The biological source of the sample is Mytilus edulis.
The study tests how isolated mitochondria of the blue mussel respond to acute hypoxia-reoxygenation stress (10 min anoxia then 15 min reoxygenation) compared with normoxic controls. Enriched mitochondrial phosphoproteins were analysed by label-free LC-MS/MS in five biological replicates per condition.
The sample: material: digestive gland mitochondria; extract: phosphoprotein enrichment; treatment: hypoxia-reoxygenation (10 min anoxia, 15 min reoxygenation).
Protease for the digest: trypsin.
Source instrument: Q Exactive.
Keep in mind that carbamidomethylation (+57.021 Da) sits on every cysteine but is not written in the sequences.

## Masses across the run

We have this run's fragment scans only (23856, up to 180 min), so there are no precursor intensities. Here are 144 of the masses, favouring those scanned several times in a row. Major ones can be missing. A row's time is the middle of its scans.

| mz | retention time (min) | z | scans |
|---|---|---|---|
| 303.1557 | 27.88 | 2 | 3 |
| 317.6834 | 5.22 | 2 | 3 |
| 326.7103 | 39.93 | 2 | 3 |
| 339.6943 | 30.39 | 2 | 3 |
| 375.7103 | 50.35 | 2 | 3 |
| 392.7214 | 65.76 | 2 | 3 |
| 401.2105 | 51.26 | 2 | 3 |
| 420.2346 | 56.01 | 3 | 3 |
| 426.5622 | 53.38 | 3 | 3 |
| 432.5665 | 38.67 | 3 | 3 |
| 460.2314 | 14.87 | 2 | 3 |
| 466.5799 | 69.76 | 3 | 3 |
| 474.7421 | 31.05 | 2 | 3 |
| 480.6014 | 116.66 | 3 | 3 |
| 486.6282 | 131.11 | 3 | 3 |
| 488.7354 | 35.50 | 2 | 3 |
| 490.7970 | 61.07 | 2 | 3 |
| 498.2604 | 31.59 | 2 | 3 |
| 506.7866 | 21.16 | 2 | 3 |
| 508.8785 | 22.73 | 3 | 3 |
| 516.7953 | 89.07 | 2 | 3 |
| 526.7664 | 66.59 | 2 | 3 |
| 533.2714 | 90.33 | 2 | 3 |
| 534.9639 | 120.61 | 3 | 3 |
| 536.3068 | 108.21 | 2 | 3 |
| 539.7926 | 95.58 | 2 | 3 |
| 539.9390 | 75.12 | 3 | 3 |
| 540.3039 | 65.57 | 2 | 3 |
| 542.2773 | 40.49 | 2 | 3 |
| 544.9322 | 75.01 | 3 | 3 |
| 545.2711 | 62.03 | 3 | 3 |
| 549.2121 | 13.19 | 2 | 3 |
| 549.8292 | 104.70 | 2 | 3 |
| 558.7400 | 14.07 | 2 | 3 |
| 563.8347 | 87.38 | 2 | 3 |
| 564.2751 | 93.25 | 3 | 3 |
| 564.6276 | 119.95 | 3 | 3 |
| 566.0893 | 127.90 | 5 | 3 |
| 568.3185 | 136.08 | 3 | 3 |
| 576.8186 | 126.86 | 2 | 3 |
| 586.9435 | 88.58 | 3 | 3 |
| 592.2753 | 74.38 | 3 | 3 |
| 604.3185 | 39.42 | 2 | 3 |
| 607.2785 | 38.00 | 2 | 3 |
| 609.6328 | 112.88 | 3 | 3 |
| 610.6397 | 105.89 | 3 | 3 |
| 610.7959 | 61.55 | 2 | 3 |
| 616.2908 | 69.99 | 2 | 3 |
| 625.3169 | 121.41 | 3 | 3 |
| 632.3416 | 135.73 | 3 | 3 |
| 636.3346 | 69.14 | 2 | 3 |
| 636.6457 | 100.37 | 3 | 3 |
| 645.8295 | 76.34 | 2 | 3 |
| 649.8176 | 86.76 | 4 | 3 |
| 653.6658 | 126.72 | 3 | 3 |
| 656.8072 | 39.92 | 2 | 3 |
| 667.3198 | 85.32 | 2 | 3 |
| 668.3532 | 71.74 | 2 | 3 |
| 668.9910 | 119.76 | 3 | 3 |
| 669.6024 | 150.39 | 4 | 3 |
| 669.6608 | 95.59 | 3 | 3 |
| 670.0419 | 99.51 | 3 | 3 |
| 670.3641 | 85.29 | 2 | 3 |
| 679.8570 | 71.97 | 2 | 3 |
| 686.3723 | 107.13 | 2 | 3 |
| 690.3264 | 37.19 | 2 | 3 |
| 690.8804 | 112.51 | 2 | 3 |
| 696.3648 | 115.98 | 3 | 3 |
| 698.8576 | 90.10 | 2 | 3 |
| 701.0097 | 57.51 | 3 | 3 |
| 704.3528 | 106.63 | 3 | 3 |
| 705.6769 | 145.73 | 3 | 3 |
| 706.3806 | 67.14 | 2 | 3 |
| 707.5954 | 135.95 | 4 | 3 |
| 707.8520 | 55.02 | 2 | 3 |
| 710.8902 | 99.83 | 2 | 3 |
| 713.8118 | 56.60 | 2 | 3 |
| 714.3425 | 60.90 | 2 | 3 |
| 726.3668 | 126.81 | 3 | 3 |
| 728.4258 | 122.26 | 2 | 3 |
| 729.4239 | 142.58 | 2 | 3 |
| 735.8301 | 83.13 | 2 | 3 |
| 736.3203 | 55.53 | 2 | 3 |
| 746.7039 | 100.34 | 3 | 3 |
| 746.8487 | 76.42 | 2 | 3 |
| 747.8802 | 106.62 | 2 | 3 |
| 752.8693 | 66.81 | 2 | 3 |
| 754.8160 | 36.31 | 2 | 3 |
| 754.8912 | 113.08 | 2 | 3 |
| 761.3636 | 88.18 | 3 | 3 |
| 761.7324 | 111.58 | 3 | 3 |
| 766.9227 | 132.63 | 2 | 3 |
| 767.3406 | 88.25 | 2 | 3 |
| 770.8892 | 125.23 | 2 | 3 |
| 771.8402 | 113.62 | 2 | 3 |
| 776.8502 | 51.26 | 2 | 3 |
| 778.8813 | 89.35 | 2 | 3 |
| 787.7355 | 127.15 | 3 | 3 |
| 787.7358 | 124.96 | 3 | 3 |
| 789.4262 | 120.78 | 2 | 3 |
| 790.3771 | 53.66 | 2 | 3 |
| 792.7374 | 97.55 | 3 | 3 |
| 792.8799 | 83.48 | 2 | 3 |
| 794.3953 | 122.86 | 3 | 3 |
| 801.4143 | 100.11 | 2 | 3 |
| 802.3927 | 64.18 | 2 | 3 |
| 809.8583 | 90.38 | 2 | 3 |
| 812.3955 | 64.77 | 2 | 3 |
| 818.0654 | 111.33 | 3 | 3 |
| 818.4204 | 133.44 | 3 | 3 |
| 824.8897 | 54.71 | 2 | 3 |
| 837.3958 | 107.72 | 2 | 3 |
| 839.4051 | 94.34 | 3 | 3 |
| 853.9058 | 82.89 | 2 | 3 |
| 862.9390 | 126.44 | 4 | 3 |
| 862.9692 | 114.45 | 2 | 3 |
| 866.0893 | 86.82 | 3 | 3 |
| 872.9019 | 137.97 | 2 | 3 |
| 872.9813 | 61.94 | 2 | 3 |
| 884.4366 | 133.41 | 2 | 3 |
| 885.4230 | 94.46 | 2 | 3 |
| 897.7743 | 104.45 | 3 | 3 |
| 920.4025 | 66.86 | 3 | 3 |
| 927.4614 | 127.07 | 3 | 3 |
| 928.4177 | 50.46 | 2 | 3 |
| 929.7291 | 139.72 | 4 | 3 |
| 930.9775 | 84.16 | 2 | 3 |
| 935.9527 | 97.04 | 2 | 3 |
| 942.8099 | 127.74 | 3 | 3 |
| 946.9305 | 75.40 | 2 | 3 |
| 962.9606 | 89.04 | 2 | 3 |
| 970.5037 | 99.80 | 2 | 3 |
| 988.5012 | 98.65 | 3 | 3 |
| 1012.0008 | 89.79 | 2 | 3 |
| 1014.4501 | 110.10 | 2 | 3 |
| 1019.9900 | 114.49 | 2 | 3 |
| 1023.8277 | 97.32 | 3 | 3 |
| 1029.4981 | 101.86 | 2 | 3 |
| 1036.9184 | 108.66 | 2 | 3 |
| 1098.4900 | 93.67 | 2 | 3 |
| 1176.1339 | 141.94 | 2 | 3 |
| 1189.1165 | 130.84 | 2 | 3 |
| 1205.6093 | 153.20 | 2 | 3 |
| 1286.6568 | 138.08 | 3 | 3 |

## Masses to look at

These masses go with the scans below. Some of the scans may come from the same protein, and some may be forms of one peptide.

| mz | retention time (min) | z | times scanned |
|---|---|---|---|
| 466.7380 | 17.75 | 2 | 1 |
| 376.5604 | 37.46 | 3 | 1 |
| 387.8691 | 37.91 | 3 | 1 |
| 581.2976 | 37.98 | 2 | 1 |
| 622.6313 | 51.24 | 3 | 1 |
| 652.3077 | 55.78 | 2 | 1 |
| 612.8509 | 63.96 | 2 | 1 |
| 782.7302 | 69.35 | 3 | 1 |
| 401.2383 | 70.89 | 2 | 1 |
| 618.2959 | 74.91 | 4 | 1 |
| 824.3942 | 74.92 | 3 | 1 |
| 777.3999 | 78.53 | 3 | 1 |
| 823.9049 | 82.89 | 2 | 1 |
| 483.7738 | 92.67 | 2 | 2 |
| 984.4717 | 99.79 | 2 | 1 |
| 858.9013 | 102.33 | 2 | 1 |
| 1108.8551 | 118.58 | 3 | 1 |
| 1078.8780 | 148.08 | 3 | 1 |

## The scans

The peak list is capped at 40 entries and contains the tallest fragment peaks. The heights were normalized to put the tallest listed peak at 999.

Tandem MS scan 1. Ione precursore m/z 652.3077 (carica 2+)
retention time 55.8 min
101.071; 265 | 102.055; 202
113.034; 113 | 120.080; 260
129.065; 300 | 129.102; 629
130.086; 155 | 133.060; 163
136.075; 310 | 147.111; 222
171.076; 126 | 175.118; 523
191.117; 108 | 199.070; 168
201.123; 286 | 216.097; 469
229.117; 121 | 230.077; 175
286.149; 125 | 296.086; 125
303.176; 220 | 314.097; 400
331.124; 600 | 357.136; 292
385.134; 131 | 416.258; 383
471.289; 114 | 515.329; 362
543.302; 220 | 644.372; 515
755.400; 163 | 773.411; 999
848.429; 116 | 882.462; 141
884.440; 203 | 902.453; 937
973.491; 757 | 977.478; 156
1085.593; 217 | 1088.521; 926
Fragment matches:
y1 +R: 175.118
y2 +Q: 303.176
y3 +L: 416.258
y4 +V: 515.329
y5 +E: 644.372
y6 +E: 773.411
y7 +E: 902.453
y8 +A: 973.491
y9 +D: 1088.521
b2 +TN: 216.097
b3 +D: 331.124
y2-NH3: 286.149
y6-H2O: 755.400
y7-H2O: 884.440
b2-NH3: 199.070
b3-NH3: 314.097
b4-NH3: 385.134
internal EV-CO: 201.123
internal EV: 229.117
internal ND: 230.077
Q immonium: 101.071
E immonium: 102.055
First choice: TNDAEEEVLQR, 0.99

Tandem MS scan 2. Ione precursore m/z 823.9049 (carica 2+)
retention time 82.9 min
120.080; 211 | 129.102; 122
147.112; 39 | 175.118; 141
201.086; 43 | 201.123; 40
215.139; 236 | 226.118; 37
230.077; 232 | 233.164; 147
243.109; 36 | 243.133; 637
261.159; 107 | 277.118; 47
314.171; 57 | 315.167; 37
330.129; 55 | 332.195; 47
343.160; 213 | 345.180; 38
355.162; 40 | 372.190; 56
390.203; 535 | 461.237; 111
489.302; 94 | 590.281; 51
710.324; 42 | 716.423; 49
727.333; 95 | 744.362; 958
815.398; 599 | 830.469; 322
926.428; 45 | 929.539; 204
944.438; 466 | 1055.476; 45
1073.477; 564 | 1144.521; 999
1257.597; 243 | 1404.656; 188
Fragment matches:
y1 +R: 175.118
y6: 744.362
y7 +A: 815.398
y8 +E: 944.438
y9 +E: 1073.477
y10 +A: 1144.521
y12 +FL: 1404.656
b2 +IE: 243.133
b3 +F: 390.203
b11: 1257.597
y6-NH3: 727.333
y8-H2O: 926.428
y9-H2O: 1055.476
b3-H2O: 372.190
a2: 215.139
internal AE: 201.086
internal PQ: 226.118
internal FL-CO: 233.164
internal FL: 261.159
internal EF: 277.118
internal LAE: 314.171
internal AEE: 330.129
internal FLA: 332.195
internal PQE: 355.162
internal EFLA: 461.237
F immonium: 120.080
First choice: IEFLAEEAPQESQR, 0.99

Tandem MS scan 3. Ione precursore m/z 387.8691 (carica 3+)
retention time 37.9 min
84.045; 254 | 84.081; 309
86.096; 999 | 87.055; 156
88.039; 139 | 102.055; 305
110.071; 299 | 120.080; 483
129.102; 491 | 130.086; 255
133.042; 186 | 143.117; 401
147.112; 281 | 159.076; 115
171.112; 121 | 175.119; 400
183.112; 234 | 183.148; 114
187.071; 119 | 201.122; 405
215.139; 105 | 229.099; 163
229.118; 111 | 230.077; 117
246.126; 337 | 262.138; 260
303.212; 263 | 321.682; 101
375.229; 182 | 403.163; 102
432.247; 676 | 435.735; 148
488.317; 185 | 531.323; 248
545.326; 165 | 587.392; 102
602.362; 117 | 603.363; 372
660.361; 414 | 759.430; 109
Fragment matches:
y1 +R: 175.119
y2 +K: 303.212
y3 +E: 432.247
y4 +V: 531.323
y5 +E: 660.361
y6 +V: 759.430
b3 +CLE: 403.163
y5-H2O++: 321.682
y7-H2O++: 435.735
a1: 133.042
a2: 246.126
E-H2O immonium: 84.045
K-NH3 immonium: 84.081
L/I immonium: 86.096
E immonium: 102.055
First choice: CLEVEVEKR, 0.99

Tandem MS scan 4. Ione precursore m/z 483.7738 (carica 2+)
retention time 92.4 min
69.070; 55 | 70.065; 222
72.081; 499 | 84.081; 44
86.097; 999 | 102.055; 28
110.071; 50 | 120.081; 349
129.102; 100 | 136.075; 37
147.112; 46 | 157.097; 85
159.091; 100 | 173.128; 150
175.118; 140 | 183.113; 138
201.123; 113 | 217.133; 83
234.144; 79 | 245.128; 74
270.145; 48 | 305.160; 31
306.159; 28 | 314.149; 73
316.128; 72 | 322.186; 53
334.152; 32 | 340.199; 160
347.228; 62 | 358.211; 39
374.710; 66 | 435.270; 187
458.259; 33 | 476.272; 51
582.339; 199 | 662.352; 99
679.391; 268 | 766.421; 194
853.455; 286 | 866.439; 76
Fragment matches:
y1 +R: 175.118
y2 +F: 322.186
y3 +L: 435.270
y4 +F: 582.339
y5 +P: 679.391
y5++: 340.199
y6 +S: 766.421
y7 +S: 853.455
b2 +IS: 201.123
y2-NH3: 305.160
y6-H2O++: 374.710
b2-H2O: 183.113
b3-H2O: 270.145
a2: 173.128
internal PF-CO: 217.133
internal PF: 245.128
internal PFL: 358.211
P immonium: 70.065
L/I immonium: 86.097
F immonium: 120.081
First choice: ISSPFLFR, 0.99

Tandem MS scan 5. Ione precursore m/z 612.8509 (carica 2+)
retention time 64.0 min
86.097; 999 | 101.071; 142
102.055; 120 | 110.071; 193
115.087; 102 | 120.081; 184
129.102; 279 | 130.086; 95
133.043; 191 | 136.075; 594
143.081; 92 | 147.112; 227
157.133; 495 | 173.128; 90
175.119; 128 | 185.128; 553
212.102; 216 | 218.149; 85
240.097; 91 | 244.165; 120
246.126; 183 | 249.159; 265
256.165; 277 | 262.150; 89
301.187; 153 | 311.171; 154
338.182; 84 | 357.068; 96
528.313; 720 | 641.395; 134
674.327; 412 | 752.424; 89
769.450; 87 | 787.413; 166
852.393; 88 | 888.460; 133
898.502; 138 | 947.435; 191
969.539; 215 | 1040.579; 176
Fragment matches:
y1 +K: 147.112
y2 +A: 218.149
y5 +PNV: 528.313
y6 +L: 641.395
y7 +Q: 769.450
y8 +E: 898.502
y9 +A: 969.539
y10 +A: 1040.579
b2 +AL: 185.128
b3 +A: 256.165
y1-H2O: 129.102
y1-NH3: 130.086
y7-NH3: 752.424
a2: 157.133
internal AA-CO: 115.087
internal AA: 143.081
internal PN: 212.102
internal PNV: 311.171
L/I immonium: 86.097
Q immonium: 101.071
E immonium: 102.055
First choice: ALAAEQLPNVAK, 0.99

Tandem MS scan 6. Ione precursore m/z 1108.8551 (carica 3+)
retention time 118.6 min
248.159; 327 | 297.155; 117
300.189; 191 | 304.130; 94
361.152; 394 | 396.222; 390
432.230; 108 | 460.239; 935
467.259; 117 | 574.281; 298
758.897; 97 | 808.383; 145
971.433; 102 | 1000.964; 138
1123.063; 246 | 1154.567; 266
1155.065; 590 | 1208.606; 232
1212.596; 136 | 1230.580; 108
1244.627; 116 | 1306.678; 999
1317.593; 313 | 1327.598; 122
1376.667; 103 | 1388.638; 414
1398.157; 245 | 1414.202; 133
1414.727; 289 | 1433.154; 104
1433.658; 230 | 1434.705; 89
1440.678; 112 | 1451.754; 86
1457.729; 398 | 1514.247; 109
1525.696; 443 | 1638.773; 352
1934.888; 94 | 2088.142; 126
Fragment matches:
y2 +TK: 248.159
y4 +PD: 460.239
y5 +N: 574.281
y7 +SF: 808.383
y8 +Y: 971.433
y11 +STA: 1230.580
y12 +S: 1317.593
y13 +A: 1388.638
y14 +H: 1525.696
y15 +L: 1638.773
y21++: 1154.567
b4: 361.152
b27++: 1433.154
b4-CH4SO: 297.155
b5-CH4SO: 396.222
b6-CH4SO: 467.259
internal VGM(ox): 304.130
y21++ isotope: 1155.065
b27++ isotope: 1433.658
First choice: GVGM(ox)VADQENPLVM(ox)NVLHASSTAYSFNPDTK, 0.90

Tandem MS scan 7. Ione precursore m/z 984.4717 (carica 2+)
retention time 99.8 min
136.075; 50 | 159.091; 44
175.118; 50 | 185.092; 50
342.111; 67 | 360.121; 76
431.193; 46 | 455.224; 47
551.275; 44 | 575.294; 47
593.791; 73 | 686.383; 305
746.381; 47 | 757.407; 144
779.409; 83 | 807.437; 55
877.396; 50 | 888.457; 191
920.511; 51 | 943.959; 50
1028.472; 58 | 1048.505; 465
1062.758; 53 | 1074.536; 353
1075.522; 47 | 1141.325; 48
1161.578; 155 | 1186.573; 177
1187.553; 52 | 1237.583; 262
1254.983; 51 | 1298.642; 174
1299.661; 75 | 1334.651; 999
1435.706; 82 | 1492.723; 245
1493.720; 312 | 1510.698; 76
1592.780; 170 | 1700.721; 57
Fragment matches:
y1 +R: 175.118
y6: 686.383
y7 +A: 757.407
y8 +M: 888.457
y9 +W: 1074.536
y10 +Y: 1237.583
y11 +P: 1334.651
y12 +T: 1435.706
y13 +G: 1492.723
b3-NH3: 360.121
Y immonium: 136.075
W immonium: 159.091
y13 isotope: 1493.720
First choice: QTM(ox)VGTPYWMAPEVVSR, 0.99

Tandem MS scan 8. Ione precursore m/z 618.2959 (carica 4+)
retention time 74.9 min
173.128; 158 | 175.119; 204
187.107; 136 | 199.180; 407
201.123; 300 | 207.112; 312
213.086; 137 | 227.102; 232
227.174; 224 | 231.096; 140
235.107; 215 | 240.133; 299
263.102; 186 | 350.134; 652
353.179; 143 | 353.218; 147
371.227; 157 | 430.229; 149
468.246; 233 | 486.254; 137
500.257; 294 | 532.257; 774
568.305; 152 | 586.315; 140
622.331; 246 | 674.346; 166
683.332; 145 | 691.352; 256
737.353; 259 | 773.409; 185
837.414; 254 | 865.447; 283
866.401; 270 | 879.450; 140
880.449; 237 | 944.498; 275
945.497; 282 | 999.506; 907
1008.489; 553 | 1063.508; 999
Fragment matches:
y7: 837.414
y9 +PE: 1063.508
y9++: 532.257
b3 +EKI: 371.227
b4 +D: 486.254
y6-CH4SO: 674.346
y7-CH4SO: 773.409
y9-CH4SO: 999.506
y9-CH4SO++: 500.257
b2-H2O: 240.133
b3-H2O: 353.218
b4-H2O: 468.246
internal SFD: 350.134
internal PEVNK: 568.305
internal PEVNKD: 683.332
First choice: EKIDTQTESFDIPEVNKDSM(ox)K, 0.60; anything else, 0.40

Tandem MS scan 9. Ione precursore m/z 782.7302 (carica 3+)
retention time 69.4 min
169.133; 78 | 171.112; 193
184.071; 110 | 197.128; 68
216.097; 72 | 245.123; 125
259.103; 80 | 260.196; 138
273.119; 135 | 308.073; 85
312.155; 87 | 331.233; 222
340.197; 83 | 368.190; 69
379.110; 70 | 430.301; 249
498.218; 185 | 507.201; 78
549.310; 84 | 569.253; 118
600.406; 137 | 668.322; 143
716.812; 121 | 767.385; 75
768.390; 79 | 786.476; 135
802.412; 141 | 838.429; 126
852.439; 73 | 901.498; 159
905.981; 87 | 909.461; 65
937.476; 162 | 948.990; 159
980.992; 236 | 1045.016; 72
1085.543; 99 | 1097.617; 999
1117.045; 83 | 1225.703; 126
Fragment matches:
y2 +IK: 260.196
y3 +A: 331.233
y4 +V: 430.301
y6 +AV: 600.406
y8 +AD: 786.476
y9 +D: 901.498
y11 +PV: 1097.617
y11++: 549.310
y12 +K: 1225.703
y15++ +CM(ox)A: 802.412
y18++ +GNV: 937.476
y19++ +S: 980.992
y21++ +GA: 1045.016
y23++ +GS: 1117.045
b2 +LG: 171.112
y19-CH4SO++: 948.990
b5-H2O: 368.190
internal PV-CO: 169.133
internal PV: 197.128
internal SGA: 216.097
internal SGN: 259.103
internal GSGA: 273.119
internal CM(ox): 308.073
internal PVD: 312.155
internal CM(ox)A: 379.110
internal PVDAD: 498.218
internal CM(ox)AK: 507.201
internal PVDADA: 569.253
First choice: LGSGASGNVCM(ox)AKPVDADAVVAIK, 0.99

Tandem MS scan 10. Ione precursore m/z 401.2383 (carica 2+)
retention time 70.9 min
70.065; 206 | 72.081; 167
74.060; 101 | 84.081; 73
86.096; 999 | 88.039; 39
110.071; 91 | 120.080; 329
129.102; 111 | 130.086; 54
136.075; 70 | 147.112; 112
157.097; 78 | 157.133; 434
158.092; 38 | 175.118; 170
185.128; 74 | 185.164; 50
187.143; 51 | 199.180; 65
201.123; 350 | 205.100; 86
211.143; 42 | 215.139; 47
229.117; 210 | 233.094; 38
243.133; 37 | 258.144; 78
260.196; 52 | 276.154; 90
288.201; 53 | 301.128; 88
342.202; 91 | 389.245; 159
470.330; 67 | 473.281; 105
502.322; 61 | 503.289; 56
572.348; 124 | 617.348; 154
Fragment matches:
y1 +K: 147.112
y2 +E: 276.154
y4 +LL: 502.322
y5 +D: 617.348
b2 +AL: 185.128
y1-H2O: 129.102
y1-NH3: 130.086
y2-H2O: 258.144
a2: 157.133
internal LD-CO: 201.123
internal LE-CO: 215.139
internal LD: 229.117
internal LE: 243.133
internal LDL: 342.202
K-NH3 immonium: 84.081
L/I immonium: 86.096
D immonium: 88.039
First choice: ALDLLEK, 0.90

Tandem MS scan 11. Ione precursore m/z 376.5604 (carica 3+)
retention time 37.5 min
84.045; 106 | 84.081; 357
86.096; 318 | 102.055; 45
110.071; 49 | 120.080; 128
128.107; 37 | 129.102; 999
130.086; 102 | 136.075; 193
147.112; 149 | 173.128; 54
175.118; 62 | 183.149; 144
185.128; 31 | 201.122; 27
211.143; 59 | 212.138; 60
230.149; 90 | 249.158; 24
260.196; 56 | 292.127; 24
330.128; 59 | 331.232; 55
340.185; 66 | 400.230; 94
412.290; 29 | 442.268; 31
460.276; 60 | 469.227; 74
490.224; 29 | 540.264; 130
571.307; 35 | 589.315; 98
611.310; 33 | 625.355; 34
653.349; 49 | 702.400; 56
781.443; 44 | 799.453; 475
Fragment matches:
y1 +K: 147.112
y2 +L: 260.196
y3 +A: 331.232
y4 +E: 460.276
y5 +E: 589.315
y6 +I: 702.400
y7 +P: 799.453
y7++: 400.230
b2 +VT: 201.122
y1-H2O: 129.102
y1-NH3: 130.086
y4-H2O: 442.268
y5-H2O: 571.307
y7-H2O: 781.443
a2: 173.128
internal EEA: 330.128
internal PIE: 340.185
internal PIEE: 469.227
internal PIEEA: 540.264
internal PIEEAL: 653.349
E-H2O immonium: 84.045
K-NH3 immonium: 84.081
L/I immonium: 86.096
E immonium: 102.055
First choice: VTKPIEEALK, 0.99

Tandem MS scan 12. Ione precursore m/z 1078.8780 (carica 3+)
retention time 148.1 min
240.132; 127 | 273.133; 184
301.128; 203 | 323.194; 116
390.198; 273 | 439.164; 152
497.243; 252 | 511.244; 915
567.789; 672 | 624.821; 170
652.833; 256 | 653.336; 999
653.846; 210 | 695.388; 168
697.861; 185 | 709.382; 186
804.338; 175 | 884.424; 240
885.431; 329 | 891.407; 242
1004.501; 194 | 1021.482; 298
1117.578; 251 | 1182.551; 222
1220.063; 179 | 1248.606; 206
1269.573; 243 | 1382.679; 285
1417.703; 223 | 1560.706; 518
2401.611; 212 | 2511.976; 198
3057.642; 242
Fragment matches:
y3 +NEK: 390.198
y7: 891.407
y8 +L: 1004.501
y13: 1560.706
b2 +HY: 301.128
b7: 884.424
b8 +H: 1021.482
b8++: 511.244
b9++ +I: 567.789
b11++ +LG: 652.833
b12++ +I: 709.382
a2: 273.133
First choice: HYLDQLNHILGILGSPSQEDLDCIINEK, 0.90

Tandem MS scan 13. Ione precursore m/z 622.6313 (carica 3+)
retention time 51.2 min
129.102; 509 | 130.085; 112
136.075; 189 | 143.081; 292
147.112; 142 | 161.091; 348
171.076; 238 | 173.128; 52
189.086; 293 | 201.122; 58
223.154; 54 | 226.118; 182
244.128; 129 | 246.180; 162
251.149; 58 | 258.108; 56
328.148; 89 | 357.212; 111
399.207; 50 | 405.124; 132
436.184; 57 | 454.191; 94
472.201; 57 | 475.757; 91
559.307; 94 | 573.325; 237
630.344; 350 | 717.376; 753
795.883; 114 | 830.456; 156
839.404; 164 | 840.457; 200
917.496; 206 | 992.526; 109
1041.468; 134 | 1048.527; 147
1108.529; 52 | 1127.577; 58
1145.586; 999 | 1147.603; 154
Fragment matches:
y1 +K: 147.112
y2 +V: 246.180
y5 +PTE: 573.325
y6 +G: 630.344
y7 +S: 717.376
y8 +I: 830.456
y9 +S: 917.496
y10 +M: 1048.527
y11 +P: 1145.586
y15++: 795.883
y16++ +S: 839.404
b2 +ST: 189.086
y1-H2O: 129.102
y1-NH3: 130.085
y3-H2O: 357.212
y11-H2O: 1127.577
b2-H2O: 171.076
b3-H2O: 258.108
a2: 161.091
internal SI-CO: 173.128
internal SI: 201.122
internal DK: 244.128
internal PTE: 328.148
internal SSDD: 405.124
First choice: STSSDDKPMSISGPTEVK, 0.99

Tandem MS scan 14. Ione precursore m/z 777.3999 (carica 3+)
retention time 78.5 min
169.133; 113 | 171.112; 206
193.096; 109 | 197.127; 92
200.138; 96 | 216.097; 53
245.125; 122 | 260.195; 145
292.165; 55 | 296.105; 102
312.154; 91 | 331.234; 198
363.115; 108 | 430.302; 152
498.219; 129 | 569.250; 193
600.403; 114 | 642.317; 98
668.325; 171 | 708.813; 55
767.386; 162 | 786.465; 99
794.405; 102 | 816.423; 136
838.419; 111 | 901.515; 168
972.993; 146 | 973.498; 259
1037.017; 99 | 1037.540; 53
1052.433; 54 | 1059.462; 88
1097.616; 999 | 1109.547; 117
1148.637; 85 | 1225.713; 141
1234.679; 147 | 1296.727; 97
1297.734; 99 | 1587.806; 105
Against scan 9, the neutral mass is about 15.99 Da lighter. The peaks in common include scan 9's y2, y3, y4, y6, y8, y9, y11 and y12. Moved by the same mass, divided by the ion's charge: scan 9's y15++ to 794.405, y19++ to 972.993, y21++ to 1037.017.
Fragment matches:
y2 +IK: 260.195
y3 +A: 331.234
y4 +V: 430.302
y6 +AV: 600.403
y8 +AD: 786.465
y9 +D: 901.515
y11 +PV: 1097.616
y12 +K: 1225.713
y13 +A: 1296.727
y15 +CM: 1587.806
y15++: 794.405
y19++: 972.993
y21++ +GA: 1037.017
b2 +LG: 171.112
internal PV-CO: 169.133
internal PV: 197.127
internal AK: 200.138
internal SGA: 216.097
internal PVD: 312.154
internal CMA: 363.115
internal PVDAD: 498.219
internal PVDADA: 569.250
y19++ isotope: 973.498
y13 isotope: 1297.734
First choice: LGSGASGNVCMAKPVDADAVVAIK, 0.99

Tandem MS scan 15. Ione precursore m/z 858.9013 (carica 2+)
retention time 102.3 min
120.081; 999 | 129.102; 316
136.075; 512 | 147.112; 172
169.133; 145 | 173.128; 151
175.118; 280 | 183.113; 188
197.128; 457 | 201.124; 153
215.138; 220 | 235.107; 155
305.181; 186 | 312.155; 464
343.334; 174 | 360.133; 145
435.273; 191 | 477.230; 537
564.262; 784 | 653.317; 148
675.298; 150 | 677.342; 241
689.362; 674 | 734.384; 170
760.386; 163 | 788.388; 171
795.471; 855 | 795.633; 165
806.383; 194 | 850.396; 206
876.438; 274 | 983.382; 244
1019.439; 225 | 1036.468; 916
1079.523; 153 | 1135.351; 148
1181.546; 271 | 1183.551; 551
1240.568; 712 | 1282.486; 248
Fragment matches:
y1 +K: 147.112
y3 +SA: 305.181
y6 +SGD: 564.262
y7 +L: 677.342
y9 +AQ: 876.438
y10 +C: 1036.468
b2 +LT: 215.138
b4 +DF: 477.230
b11: 1240.568
y1-H2O: 129.102
y2-NH3: 201.124
y10-NH3: 1019.439
b2-H2O: 197.128
b3-H2O: 312.155
internal CAQ: 360.133
F immonium: 120.081
First choice: LTDFGFCAQLSGDSAK, 0.99

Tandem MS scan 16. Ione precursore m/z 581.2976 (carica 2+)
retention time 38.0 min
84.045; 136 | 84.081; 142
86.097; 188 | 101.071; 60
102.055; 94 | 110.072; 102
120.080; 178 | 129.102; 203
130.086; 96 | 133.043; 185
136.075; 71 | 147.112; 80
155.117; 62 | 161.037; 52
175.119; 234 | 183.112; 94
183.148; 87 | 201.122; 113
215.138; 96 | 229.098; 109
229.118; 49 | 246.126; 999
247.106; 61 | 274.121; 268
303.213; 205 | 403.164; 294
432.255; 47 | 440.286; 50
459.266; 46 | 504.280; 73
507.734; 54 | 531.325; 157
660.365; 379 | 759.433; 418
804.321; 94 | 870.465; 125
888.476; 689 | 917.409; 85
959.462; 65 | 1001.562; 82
Same neutral mass as scan 3, in a different charge state and at about the same time. Recurring here: scan 3's b3, y1, y2, y3, y4, y5 and y6.
Fragment matches:
y1 +R: 175.119
y2 +K: 303.213
y3 +E: 432.255
y4 +V: 531.325
y5 +E: 660.365
y6 +V: 759.433
y7 +E: 888.476
y8 +L: 1001.562
b2 +CL: 274.121
b3 +E: 403.164
y7-H2O: 870.465
a1: 133.043
a2: 246.126
internal EV-CO: 201.122
internal EV: 229.118
E-H2O immonium: 84.045
K-NH3 immonium: 84.081
L/I immonium: 86.097
E immonium: 102.055
First choice: CLEVEVEKR, 0.99

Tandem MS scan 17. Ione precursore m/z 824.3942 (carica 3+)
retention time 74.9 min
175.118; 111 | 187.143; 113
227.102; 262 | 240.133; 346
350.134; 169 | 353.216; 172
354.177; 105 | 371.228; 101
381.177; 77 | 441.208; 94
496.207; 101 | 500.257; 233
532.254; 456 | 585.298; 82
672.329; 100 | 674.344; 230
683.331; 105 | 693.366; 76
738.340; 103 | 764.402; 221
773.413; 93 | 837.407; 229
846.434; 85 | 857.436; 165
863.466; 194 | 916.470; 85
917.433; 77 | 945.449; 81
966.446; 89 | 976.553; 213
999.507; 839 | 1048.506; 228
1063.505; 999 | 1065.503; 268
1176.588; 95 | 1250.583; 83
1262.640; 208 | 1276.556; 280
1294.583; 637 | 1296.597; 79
Fragment matches:
y3 +SM(ox)K: 381.177
y4 +D: 496.207
y6 +NK: 738.340
y7 +V: 837.407
y8 +E: 966.446
y9 +P: 1063.505
y9++: 532.254
y10 +I: 1176.588
b3 +EKI: 371.228
b8: 945.449
b11 +SFD: 1294.583
y6-CH4SO: 674.344
y7-CH4SO: 773.413
y9-CH4SO: 999.507
y9-CH4SO++: 500.257
b2-H2O: 240.133
b3-H2O: 353.216
b11-H2O: 1276.556
internal PE: 227.102
internal SFD: 350.134
internal PEVNKD: 683.331
First choice: EKIDTQTESFDIPEVNKDSM(ox)K with an M+1 precursor, 0.90

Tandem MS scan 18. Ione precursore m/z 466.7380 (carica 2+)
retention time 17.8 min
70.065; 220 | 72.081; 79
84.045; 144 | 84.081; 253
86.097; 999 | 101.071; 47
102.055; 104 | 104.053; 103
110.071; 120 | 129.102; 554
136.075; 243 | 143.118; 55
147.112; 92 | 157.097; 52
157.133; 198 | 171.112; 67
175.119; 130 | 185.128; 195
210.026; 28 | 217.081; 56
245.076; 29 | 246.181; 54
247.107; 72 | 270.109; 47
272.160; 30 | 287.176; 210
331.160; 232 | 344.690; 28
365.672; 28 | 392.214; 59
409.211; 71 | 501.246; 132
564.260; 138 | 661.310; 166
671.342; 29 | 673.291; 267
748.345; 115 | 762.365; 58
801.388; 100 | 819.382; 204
Fragment matches:
y1 +K: 147.112
y4 +ASS: 392.214
y6 +GD: 564.260
y7 +P: 661.310
y7++: 331.160
y8 +S: 748.345
y9 +A: 819.382
b2 +LA: 185.128
b3 +S: 272.160
y1-H2O: 129.102
y8-H2O++: 365.672
a2: 157.133
internal PGD: 270.109
P immonium: 70.065
K-NH3 immonium: 84.081
L/I immonium: 86.097
First choice: LASPGDASSK, 0.99

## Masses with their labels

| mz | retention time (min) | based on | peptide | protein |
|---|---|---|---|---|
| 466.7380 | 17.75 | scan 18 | LASPGDASSK | non-specific serine/threonine protein kinase (A0A8S3VER9) |
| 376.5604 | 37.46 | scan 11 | VTKPIEEALK | Hypoxia up-regulated protein 1 (A0A8S3VM98) |
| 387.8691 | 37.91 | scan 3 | CLEVEVEKR | non-specific serine/threonine protein kinase (A0A8S3VER9) |
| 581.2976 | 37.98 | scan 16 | CLEVEVEKR | non-specific serine/threonine protein kinase (A0A8S3VER9) |
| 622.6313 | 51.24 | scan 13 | STSSDDKPMSISGPTEVK | non-specific serine/threonine protein kinase (A0A8S3VER9) |
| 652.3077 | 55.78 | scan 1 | TNDAEEEVLQR | non-specific serine/threonine protein kinase (A0A8S3VER9) |
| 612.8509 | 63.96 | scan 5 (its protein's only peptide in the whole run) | ALAAEQLPNVAK | Vesicle transport protein USE1 (A0A8S3S6J3) (rests on one peptide) |
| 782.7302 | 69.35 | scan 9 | LGSGASGNVCM(ox)AKPVDADAVVAIK | non-specific serine/threonine protein kinase (A0A8S3VER9) |
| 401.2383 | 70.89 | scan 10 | ALDLLEK | mitogen-activated protein kinase (A0A8S3S6B0) |
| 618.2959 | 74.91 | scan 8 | EKIDTQTESFDIPEVNKDSM(ox)K (uncertain) | Hypoxia up-regulated protein 1 (A0A8S3VM98), if the peptide is right |
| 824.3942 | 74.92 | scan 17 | EKIDTQTESFDIPEVNKDSM(ox)K with an M+1 precursor | Hypoxia up-regulated protein 1 (A0A8S3VM98) |
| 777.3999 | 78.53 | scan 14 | LGSGASGNVCMAKPVDADAVVAIK | non-specific serine/threonine protein kinase (A0A8S3VER9) |
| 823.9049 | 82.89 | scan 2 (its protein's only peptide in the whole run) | IEFLAEEAPQESQR | rhomboid protease (A0A8S3QQD3) (rests on one peptide) |
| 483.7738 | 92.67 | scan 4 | ISSPFLFR | Dolichyl-diphosphooligosaccharide--protein glycosyltransferase 48 kDa subunit (A0A8S3T8M1) |
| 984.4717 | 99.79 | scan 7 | QTM(ox)VGTPYWMAPEVVSR | non-specific serine/threonine protein kinase (A0A8S3VER9) |
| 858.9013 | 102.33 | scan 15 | LTDFGFCAQLSGDSAK | non-specific serine/threonine protein kinase (A0A8S3VER9) |
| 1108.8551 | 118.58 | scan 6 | GVGM(ox)VADQENPLVM(ox)NVLHASSTAYSFNPDTK | Dolichyl-diphosphooligosaccharide--protein glycosyltransferase 48 kDa subunit (A0A8S3T8M1) |
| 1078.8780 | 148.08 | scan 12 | HYLDQLNHILGILGSPSQEDLDCIINEK | mitogen-activated protein kinase (A0A8S3S6B0) |

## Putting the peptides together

- Scans 1, 3, 7, 9, 13, 14, 15, 16 and 18: 7 peptides of non-specific serine/threonine protein kinase (MEDL_66138, A0A8S3VER9). These scans cover residues 23-40, 180-190, 211-220, 227-250, 358-373, 375-391 and 454-462 of its 496 residues.
- Scans 4 and 6: 2 peptides of Dolichyl-diphosphooligosaccharide--protein glycosyltransferase 48 kDa subunit (MEDL_40754, A0A8S3T8M1). These scans cover residues 171-209 of its 437 residues.
- Scans 10 and 12: 2 peptides of mitogen-activated protein kinase (MEDL_31074, A0A8S3S6B0). These scans cover residues 196-223 and 250-256 of its 326 residues.
- Scans 11 and 17: 2 peptides of Hypoxia up-regulated protein 1 (MEDL_67483, A0A8S3VM98). These scans cover residues 323-332 and 602-622 of its 913 residues. Scan 8 may belong here too.